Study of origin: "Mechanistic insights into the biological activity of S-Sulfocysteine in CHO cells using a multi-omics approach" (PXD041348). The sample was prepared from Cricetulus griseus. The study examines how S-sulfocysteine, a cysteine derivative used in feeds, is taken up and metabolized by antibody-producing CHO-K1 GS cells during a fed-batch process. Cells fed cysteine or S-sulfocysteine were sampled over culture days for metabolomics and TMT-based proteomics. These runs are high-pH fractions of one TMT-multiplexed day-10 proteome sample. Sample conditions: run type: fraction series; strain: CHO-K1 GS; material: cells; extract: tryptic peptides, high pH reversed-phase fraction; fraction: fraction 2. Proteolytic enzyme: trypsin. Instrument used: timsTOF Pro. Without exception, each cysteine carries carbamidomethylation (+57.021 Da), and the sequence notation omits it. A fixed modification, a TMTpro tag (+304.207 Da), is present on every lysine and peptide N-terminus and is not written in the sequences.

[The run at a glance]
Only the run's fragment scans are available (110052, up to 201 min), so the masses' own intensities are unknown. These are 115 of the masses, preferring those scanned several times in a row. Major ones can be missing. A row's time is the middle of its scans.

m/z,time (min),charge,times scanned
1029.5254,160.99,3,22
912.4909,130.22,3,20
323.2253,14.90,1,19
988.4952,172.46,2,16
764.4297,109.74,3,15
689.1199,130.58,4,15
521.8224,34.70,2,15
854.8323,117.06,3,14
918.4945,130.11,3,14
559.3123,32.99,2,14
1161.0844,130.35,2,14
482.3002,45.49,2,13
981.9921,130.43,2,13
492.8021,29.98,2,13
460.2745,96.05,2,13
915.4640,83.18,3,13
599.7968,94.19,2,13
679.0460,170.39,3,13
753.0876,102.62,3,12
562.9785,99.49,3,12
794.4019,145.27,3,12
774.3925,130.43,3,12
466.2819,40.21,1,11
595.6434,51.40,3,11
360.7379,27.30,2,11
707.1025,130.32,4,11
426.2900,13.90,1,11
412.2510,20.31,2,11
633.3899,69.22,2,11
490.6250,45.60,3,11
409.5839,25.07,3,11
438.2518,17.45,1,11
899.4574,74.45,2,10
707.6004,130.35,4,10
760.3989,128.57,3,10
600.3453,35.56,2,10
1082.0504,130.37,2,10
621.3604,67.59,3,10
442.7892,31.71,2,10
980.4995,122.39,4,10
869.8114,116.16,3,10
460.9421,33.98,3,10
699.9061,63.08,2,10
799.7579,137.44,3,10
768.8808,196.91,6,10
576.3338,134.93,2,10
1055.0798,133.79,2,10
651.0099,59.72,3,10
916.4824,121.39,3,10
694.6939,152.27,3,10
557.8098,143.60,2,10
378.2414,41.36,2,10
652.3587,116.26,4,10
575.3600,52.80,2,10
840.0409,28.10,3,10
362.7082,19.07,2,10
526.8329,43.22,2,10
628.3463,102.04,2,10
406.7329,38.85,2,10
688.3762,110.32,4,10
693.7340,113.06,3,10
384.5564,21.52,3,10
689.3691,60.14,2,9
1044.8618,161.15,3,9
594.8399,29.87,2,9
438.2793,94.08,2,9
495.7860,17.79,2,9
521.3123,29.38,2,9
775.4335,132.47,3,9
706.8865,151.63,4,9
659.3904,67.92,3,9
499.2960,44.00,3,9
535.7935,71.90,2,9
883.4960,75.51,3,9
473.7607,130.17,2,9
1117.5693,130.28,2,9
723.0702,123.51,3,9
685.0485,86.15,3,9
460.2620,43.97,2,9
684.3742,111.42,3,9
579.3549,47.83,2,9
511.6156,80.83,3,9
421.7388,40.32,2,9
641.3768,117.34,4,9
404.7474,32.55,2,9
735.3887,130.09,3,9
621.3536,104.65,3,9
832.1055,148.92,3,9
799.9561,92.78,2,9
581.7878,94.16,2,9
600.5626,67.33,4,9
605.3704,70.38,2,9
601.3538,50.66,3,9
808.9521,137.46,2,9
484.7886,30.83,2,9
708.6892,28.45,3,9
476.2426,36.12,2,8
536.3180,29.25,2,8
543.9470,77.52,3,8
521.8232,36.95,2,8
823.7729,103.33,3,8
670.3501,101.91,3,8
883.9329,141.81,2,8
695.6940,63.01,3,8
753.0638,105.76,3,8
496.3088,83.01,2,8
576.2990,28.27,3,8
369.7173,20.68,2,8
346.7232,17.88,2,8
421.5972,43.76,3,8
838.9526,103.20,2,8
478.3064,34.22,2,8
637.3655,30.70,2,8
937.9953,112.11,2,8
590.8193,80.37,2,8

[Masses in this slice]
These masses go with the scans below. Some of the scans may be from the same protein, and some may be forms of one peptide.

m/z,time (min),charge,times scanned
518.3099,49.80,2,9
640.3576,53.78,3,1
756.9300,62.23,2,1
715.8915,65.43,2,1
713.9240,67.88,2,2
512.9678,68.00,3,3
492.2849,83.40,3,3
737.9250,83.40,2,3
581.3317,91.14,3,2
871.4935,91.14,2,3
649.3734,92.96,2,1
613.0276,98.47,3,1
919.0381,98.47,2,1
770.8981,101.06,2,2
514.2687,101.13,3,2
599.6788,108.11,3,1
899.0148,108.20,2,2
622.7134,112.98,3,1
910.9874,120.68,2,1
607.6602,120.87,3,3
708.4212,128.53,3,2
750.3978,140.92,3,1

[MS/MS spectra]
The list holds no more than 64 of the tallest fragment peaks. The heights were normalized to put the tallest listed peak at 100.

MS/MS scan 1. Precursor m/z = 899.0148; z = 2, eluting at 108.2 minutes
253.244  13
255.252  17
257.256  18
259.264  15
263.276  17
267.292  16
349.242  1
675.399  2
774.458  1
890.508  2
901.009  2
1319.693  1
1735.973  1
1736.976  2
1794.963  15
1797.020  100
Fragment ions: 675.40: b(3); 774.46: b(4); 890.51: precursor-NH3²⁺; 1797.02: precursor
Best hit: LQEVLSENEK
Confidence: 0.60

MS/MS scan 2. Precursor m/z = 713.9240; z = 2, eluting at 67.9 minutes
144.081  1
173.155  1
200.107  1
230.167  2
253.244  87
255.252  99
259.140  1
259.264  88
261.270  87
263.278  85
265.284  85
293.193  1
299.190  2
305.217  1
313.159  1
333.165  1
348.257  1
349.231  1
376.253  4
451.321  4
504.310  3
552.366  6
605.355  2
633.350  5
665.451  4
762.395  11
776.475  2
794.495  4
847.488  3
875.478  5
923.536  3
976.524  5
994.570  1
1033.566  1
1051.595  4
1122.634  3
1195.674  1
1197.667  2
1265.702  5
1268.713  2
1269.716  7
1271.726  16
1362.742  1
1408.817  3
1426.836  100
Fragment ions: 305.22: intact tag; 348.26: a(1); 376.25: b(1); 451.32: y(1); 504.31: b(2); 552.37: y(2); 605.36: a(3); 633.35: b(3); 665.45: y(3); 762.40: b(4); 794.50: y(4); 847.49: a(5); 875.48: b(5); 923.54: y(5); 976.52: b(6); 1051.60: y(6); 1426.84: precursor
Best hit: AQEELTK
Confidence: 0.90

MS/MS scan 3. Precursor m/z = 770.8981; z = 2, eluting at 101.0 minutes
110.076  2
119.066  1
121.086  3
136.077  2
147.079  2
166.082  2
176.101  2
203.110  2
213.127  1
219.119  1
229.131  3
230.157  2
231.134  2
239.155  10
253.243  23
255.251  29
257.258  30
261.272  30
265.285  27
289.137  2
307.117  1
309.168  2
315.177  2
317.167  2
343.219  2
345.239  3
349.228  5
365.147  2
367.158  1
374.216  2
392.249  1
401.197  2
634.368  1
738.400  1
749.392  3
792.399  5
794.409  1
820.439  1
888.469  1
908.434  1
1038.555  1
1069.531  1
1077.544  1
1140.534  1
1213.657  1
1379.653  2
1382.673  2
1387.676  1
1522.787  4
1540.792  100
Fragment ions: 374.22: y(3); 392.25: b(1); 634.37: b(3); 749.39: b(4); 792.40: y(7); 820.44: b(5); 1038.56: b(7); 1540.79: precursor
Best hit: SLEDAFAEAQR
Confidence: 0.90

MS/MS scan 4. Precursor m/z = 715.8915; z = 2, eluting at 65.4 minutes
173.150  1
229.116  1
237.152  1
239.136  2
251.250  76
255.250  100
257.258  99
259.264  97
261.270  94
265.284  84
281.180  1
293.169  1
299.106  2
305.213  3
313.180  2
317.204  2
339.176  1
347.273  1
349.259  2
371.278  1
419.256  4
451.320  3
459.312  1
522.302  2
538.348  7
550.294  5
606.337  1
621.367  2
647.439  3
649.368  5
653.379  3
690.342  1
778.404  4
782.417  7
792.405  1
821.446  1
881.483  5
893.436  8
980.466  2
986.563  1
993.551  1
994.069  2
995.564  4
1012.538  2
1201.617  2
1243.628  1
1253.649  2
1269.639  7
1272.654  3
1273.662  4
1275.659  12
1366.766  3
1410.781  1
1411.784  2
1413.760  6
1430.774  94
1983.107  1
Fragment ions: 305.21: intact tag; 419.26: b(1); 451.32: y(1); 522.30: a(2); 538.35: y(2); 550.29: b(2); 621.37: a(3); 649.37: b(3); 653.38: y(3); 778.40: b(4); 782.42: y(4); 881.48: y(5); 893.44: b(5); 980.47: b(6); 1012.54: y(6); 1430.77: precursor
Best hit: NMVEDSK
Confidence: 0.90

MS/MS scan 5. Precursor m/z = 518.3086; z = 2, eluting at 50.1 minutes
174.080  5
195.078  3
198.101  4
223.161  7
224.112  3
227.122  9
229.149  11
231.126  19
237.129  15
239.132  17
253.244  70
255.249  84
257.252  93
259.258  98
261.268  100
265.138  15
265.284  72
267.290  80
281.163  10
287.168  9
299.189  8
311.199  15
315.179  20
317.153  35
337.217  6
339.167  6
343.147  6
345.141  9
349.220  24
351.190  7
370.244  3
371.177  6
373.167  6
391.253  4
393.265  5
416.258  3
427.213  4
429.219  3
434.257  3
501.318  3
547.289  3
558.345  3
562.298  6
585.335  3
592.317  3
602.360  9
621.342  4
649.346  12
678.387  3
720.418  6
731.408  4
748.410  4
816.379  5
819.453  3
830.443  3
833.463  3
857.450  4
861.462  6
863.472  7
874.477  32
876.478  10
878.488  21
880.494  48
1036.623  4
Fragment ions: 370.24: y(3)-NH3; 434.26: b(1); 501.32: y(5); 585.34: y(6)-NH3; 592.32: b(3); 602.36: y(6); 649.35: b(4); 720.42: a(5); 748.41: b(5)
Best hit: ETGGVLR
Confidence: 0.90

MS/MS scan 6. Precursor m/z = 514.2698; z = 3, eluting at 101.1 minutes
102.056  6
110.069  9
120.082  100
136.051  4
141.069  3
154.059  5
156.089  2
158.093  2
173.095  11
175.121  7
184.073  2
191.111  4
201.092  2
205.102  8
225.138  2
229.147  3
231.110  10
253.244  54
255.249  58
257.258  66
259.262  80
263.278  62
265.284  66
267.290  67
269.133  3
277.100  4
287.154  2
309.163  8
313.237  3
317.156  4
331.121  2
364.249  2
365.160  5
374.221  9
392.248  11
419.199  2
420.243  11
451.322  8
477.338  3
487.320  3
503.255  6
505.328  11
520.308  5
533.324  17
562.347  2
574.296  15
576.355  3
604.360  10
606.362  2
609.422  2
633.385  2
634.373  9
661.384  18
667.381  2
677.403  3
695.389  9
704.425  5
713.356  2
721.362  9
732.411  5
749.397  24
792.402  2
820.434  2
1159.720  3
The same neutral mass as scan 3, at another charge and at about the same time. Shared peaks include scan 3's b(1), b(3), b(4), b(5), y(3) and y(7).
Fragment ions: 102.06: immonium E; 120.08: immonium F; 158.09: y(1)-NH3; 175.12: y(1); 364.25: a(1); 374.22: y(3); 392.25: b(1); 477.34: a(2); 487.32: b(2)-H2O; 503.26: y(4); 505.33: b(2); 574.30: y(5); 634.37: b(3); 721.36: y(6); 749.40: b(4); 792.40: y(7); 820.43: b(5)
Best hit: SLEDAFAEAQR
Confidence: 0.99

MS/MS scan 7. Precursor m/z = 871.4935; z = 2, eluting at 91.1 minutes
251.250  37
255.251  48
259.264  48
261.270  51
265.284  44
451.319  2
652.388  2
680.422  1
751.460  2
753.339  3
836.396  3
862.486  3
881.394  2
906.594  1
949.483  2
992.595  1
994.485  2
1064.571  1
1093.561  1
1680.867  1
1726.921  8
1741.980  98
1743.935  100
Fragment ions: 451.32: y(1); 680.42: y(3); 836.40: b(5); 862.49: precursor-H2O²⁺; 906.59: y(5); 949.48: b(6); 1741.98: precursor
Best hit: TEEGDLLQTK
Confidence: 0.90

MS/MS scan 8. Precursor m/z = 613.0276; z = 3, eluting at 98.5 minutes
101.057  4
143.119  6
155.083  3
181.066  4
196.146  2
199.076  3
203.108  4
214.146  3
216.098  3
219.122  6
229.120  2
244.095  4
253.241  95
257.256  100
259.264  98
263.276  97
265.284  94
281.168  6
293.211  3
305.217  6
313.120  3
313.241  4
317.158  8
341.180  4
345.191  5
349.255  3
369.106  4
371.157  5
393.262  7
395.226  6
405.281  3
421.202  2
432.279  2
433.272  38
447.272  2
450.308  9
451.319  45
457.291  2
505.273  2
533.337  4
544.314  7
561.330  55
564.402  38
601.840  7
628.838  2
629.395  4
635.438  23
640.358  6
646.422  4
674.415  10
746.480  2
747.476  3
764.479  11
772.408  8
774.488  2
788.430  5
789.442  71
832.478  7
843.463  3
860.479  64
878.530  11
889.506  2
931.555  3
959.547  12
Fragment ions: 405.28: a(1); 433.27: b(1); 451.32: y(1); 533.34: a(2); 561.33: b(2); 564.40: y(2); 635.44: y(3); 646.42: a(3); 674.42: b(3); 764.48: y(4); 772.41: b(4)-NH3; 789.44: b(4); 832.48: a(5); 860.48: b(5); 878.53: y(5); 931.56: a(6); 959.55: b(6)
Best hit: QQLDAVNEAIK
Confidence: 0.99

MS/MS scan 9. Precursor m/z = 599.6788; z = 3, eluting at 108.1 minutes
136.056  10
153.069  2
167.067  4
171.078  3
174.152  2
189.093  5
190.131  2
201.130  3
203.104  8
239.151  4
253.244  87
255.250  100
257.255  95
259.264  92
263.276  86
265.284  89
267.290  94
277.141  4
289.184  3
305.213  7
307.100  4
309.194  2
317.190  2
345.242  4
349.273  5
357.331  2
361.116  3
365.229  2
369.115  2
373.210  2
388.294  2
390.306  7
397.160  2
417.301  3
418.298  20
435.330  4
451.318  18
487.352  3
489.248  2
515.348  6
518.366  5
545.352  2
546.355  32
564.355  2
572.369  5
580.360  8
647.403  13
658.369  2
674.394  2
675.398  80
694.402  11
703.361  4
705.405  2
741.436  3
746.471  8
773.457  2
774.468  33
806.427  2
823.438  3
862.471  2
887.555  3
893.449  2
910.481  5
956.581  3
Fragment ions: 305.21: intact tag; 390.31: a(1); 418.30: b(1); 451.32: y(1); 518.37: a(2); 546.36: b(2); 580.36: y(2); 647.40: a(3); 658.37: b(3)-NH3; 675.40: b(3); 694.40: y(3); 746.47: a(4); 774.47: b(4); 806.43: y(4)-NH3; 823.44: y(4); 887.56: b(5); 893.45: y(5)-NH3; 910.48: y(5); 956.58: b(6)-H2O
Best hit: LQEVLSENEK
Confidence: 0.99

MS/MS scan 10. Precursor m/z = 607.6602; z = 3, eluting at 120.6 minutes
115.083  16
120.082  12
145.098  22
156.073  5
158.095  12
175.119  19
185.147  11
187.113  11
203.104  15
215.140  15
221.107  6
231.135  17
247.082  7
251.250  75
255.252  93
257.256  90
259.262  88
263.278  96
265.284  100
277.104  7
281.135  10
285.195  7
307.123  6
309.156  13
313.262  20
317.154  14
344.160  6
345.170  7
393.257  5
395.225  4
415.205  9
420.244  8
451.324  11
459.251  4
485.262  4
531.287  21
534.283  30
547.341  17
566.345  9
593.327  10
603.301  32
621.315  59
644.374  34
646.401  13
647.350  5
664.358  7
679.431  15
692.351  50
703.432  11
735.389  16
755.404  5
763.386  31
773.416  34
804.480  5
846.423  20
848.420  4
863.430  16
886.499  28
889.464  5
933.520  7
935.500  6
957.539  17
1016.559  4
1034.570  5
Fragment ions: 158.10: y(1)-NH3; 175.12: y(1); 344.16: y(3)-NH3; 420.24: b(1); 531.29: y(5); 534.28: b(2); 593.33: a(3); 603.30: b(3)-H2O; 621.32: b(3); 644.37: y(6); 664.36: a(4); 692.35: b(4); 755.40: y(7)-H2O; 763.39: b(5); 773.42: y(7); 846.42: b(6)-H2O; 886.50: y(8); 957.54: y(9)
Best hit: DNSAATALELVAGER
Confidence: 0.99

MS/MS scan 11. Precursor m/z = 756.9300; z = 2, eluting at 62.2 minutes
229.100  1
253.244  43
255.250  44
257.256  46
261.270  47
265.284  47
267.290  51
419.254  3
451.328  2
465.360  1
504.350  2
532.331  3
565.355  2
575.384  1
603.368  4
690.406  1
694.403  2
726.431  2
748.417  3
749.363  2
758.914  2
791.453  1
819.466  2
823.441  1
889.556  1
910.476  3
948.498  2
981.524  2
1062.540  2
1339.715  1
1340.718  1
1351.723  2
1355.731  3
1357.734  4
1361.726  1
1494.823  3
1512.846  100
Fragment ions: 419.25: b(1); 451.33: y(1); 504.35: a(2); 532.33: b(2); 565.36: y(2); 575.38: a(3); 603.37: b(3); 690.41: b(4); 694.40: y(3); 748.42: precursor-NH3²⁺; 791.45: a(5); 819.47: b(5); 823.44: y(4); 910.48: y(5); 948.50: b(6); 981.52: y(6); 1062.54: b(7); 1512.85: precursor
Best hit: NLASEENK
Confidence: 0.90

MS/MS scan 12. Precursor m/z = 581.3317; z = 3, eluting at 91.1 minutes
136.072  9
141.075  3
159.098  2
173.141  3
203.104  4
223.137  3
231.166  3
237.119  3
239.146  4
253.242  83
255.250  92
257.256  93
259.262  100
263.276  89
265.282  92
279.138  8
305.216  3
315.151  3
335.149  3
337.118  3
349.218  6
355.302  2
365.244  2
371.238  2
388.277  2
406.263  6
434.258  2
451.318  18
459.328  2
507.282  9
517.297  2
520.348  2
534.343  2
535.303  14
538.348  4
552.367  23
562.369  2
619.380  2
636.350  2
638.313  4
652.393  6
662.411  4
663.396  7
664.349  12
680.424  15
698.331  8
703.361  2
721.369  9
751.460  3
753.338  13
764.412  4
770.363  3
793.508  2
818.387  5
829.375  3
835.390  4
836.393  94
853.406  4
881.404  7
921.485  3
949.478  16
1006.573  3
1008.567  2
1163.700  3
Same neutral mass as scan 7, at another charge and at about the same time. Shared peaks include that scan's b(5), b(6), y(1) and y(3).
Fragment ions: 305.22: intact tag; 406.26: b(1); 451.32: y(1); 517.30: b(2)-H2O; 535.30: b(2); 552.37: y(2); 636.35: a(3); 662.41: y(3)-H2O; 663.40: y(3)-NH3; 664.35: b(3); 680.42: y(3); 703.36: b(4)-H2O; 721.37: b(4); 793.51: y(4); 818.39: b(5)-H2O; 836.39: b(5); 921.49: a(6); 949.48: b(6)
Best hit: TEEGDLLQTK
Confidence: 0.99
Likely co-fragmented peptide: SDMDQIVNSK (3+), giving 538.35: y(2); 638.31: b(3); 652.39: y(3); 751.46: y(4); 753.34: b(4)

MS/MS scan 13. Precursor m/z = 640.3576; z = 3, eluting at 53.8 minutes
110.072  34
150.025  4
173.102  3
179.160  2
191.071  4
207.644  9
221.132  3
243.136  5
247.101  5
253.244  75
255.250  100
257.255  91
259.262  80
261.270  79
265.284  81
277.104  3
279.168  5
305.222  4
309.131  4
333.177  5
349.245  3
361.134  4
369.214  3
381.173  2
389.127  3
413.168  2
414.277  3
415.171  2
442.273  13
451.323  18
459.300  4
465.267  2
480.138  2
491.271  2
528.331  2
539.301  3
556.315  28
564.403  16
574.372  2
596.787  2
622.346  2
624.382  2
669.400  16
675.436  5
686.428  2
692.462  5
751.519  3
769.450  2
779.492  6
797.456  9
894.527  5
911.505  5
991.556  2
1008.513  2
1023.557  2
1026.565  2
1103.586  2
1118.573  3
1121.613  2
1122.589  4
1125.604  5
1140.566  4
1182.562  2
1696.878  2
Fragment ions: 110.07: immonium H; 414.28: a(1); 442.27: b(1); 451.32: y(1); 556.32: b(2); 564.40: y(2); 669.40: b(3); 675.44: y(3)-NH3; 692.46: y(3); 779.49: y(4); 797.46: b(4); 894.53: y(5); 911.51: b(5); 1008.51: b(6)-NH3; 1140.57: b(7)
Best hit: HNLQNNDSQLK
Confidence: 0.99

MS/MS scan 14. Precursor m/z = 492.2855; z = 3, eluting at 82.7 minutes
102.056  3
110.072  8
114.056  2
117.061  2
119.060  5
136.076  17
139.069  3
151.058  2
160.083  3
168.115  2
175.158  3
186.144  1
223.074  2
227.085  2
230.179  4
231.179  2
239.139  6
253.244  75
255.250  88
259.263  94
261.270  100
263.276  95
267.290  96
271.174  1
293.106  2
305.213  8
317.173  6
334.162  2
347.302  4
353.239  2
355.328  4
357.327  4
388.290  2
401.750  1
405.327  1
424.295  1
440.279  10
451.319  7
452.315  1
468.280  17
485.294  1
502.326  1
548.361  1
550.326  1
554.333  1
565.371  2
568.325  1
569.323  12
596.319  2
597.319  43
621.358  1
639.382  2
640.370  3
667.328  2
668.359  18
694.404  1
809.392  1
Fragment ions: 102.06: immonium E; 136.08: immonium Y; 305.21: intact tag; 440.28: a(1); 451.32: y(1); 468.28: b(1); 565.37: y(2); 569.32: a(2); 597.32: b(2); 640.37: a(3); 668.36: b(3); 694.40: y(3)
Best hit: YEALENK
Confidence: 0.98

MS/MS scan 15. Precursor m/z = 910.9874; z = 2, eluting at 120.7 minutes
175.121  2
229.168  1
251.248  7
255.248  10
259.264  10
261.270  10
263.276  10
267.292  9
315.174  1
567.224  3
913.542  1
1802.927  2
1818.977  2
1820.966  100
Fragment ions: 175.12: y(1); 1820.97: precursor
Best hit: DNSAATALELVAGER
Confidence: 0.60

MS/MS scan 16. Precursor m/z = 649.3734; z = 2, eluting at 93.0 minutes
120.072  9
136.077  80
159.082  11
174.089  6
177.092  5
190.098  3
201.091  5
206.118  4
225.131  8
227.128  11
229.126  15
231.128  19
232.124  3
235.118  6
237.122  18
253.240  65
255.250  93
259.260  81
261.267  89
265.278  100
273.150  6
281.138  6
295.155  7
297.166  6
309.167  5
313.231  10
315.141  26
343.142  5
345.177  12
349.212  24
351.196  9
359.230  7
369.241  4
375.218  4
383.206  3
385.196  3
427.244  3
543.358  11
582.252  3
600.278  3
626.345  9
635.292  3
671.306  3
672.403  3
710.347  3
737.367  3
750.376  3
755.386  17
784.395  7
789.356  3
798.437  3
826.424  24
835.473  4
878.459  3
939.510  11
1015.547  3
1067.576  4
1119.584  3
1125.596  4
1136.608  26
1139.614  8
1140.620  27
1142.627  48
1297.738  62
Fragment ions: 136.08: immonium Y; 229.13: y(2)-NH3; 543.36: y(5); 626.35: b(3); 672.40: y(6); 755.39: b(4); 826.42: b(5); 835.47: y(7); 939.51: b(6); 1297.74: precursor
Best hit: GTYEALLAR
Confidence: 0.99

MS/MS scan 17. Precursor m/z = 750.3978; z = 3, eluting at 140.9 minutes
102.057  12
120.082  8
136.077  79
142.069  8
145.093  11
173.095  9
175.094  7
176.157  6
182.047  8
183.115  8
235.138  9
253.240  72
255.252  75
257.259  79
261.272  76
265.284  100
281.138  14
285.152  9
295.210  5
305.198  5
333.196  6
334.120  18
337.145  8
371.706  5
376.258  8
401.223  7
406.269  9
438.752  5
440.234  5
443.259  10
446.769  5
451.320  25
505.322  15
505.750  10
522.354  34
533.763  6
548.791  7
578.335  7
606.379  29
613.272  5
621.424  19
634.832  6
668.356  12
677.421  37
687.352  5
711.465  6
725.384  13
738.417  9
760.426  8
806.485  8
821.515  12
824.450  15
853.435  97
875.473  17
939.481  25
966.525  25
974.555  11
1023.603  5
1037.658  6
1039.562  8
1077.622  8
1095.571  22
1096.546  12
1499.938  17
Fragment ions: 136.08: immonium Y; 376.26: b(1); 446.77: y(6)²⁺; 451.32: y(1); 505.32: y(2)-NH3; 522.35: y(2); 621.42: y(3); 668.36: b(3); 725.38: b(4); 821.52: y(5); 853.44: b(5); 966.53: b(6); 1023.60: y(7); 1095.57: b(7)
Best hit: AYEGQIEMMAAEVAK
Confidence: 0.99

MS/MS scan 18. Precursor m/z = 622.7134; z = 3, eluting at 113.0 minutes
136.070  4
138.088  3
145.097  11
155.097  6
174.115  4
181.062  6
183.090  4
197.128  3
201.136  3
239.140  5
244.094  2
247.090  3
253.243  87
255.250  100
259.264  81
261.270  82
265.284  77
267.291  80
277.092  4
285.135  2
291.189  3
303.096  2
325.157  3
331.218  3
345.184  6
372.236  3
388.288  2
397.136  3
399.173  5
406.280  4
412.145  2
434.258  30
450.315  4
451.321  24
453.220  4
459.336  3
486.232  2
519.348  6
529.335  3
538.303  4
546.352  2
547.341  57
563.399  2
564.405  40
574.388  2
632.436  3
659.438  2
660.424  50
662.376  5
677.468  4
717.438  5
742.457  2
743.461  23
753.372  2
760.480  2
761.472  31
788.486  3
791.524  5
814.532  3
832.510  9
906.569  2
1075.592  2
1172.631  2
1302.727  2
Fragment ions: 434.26: b(1); 451.32: y(1); 519.35: a(2); 529.34: b(2)-H2O; 547.34: b(2); 564.41: y(2); 632.44: a(3); 660.42: b(3); 743.46: b(4)-H2O; 761.47: b(4); 791.52: y(4); 832.51: b(5); 906.57: y(5); 1075.59: b(7); 1302.73: b(9)
Best hit: EIITAQDNIIK
Confidence: 0.99

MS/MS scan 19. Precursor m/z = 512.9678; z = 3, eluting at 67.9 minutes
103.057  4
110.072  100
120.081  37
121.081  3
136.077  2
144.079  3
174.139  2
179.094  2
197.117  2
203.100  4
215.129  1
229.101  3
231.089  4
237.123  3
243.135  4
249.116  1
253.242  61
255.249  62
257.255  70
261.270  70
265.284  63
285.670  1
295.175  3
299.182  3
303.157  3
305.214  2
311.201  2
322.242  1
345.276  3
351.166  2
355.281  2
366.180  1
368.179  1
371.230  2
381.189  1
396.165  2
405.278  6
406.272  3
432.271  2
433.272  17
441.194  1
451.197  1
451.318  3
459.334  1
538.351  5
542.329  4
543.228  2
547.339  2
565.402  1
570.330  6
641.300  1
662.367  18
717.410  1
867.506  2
Fragment ions: 110.07: immonium H; 305.21: intact tag; 366.18: internal LDH; 451.32: y(1); 538.35: y(2); 547.34: b(2); 662.37: b(3)
Best hit: ELDHSISK
Confidence: 0.90

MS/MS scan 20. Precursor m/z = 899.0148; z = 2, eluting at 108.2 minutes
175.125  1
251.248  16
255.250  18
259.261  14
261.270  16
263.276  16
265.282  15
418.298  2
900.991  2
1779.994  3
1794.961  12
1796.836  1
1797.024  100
Fragment ions: 418.30: b(1); 1797.02: precursor
Best hit: LQEVLSENEK
Confidence: 0.60

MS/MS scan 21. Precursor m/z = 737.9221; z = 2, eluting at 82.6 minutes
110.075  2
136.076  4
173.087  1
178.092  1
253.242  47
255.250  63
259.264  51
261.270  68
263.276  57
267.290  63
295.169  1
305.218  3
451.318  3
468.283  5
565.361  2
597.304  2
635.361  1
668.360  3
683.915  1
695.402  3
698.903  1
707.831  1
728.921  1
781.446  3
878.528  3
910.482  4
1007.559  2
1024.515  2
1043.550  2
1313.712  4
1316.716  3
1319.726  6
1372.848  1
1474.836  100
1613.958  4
The same neutral mass as scan 14, at another charge and at about the same time. Shared peaks include scan 14's b(1), b(3), y(1) and y(2).
Fragment ions: 136.08: immonium Y; 451.32: y(1); 468.28: b(1); 565.36: y(2); 668.36: b(3); 728.92: precursor-H2O²⁺; 781.45: b(4); 878.53: y(5); 910.48: b(5); 1007.56: y(6); 1024.52: b(6); 1474.84: precursor
Best hit: YEALENK
Confidence: 0.80

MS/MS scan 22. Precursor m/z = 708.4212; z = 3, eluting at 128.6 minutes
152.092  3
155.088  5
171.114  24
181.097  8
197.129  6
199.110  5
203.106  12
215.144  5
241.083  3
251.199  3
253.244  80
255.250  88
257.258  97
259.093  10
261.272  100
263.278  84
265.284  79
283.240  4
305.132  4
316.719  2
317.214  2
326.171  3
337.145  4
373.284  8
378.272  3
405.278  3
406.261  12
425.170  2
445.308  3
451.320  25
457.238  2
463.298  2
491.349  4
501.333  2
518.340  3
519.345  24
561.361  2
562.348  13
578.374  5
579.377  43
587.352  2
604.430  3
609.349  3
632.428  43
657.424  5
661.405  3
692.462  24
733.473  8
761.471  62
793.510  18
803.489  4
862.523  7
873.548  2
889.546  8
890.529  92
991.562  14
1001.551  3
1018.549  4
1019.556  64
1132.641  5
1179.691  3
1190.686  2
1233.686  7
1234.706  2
Fragment ions: 406.26: b(1); 451.32: y(1); 491.35: a(2); 501.33: b(2)-H2O; 519.35: b(2); 562.35: y(2)-NH3; 579.38: y(2); 604.43: a(3); 632.43: b(3); 692.46: y(3); 733.47: a(4); 761.47: b(4); 793.51: y(4); 991.56: a(6); 1001.55: b(6)-H2O; 1019.56: b(6); 1132.64: b(7); 1233.69: b(8)
Best hit: TILEEEITPTIQK
Confidence: 0.99

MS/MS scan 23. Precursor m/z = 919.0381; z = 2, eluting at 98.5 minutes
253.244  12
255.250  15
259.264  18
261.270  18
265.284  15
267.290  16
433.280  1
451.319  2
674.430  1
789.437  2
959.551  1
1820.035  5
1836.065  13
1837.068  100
The same neutral mass as scan 8, in a different charge state and at about the same time. The peaks in common include scan 8's b(1), b(4), b(6) and y(1).
Fragment ions: 433.28: b(1); 451.32: y(1); 789.44: b(4); 959.55: b(6); 1837.07: precursor
Best hit: QQLDAVNEAIK
Confidence: 0.90

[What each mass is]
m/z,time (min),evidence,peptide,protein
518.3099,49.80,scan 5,ETGGVLR,Smc2
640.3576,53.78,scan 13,HNLQNNDSQLK,Smc2
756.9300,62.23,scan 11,NLASEENK,Smc2
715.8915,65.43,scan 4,NMVEDSK,Smc2
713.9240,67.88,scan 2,AQEELTK,Smc2
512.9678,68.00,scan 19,ELDHSISK,Smc2
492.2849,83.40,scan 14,YEALENK,Smc2
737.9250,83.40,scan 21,YEALENK (uncertain),"Smc2, if the peptide is right"
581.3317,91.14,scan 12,TEEGDLLQTK,Smc2
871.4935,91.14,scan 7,TEEGDLLQTK,Smc2
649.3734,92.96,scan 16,GTYEALLAR,Smc2
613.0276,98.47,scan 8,QQLDAVNEAIK,Smc2
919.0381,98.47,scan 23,QQLDAVNEAIK,Smc2
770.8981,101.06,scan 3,SLEDAFAEAQR,Smc2
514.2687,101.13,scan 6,SLEDAFAEAQR,Smc2
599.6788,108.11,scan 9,LQEVLSENEK,Smc2
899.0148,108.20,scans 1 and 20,LQEVLSENEK (uncertain),"Smc2, if the peptide is right"
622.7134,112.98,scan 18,EIITAQDNIIK,Smc2
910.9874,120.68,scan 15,DNSAATALELVAGER (uncertain),"Smc2, if the peptide is right"
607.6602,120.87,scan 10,DNSAATALELVAGER,Smc2
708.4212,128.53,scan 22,TILEEEITPTIQK,Smc2
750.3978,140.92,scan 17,AYEGQIEMMAAEVAK,Smc2

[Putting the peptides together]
- Scans 2, 3, 4, 5, 6, 7, 8, 9, 10, 11, 12, 13, 14, 16, 17, 18, 19, 22 and 23: 16 peptides of Structural maintenance of chromosomes protein (Smc2, A0A9J7JAN7). These scans cover residues 197-209, 263-272, 291-308, 323-330, 337-343, 494-502, 534-548, 723-732, 773-779, 838-863, 871-877, 880-890, 899-909 and 912-919 of its 1191 residues. Scans 1, 15, 20 and 21 may belong here too.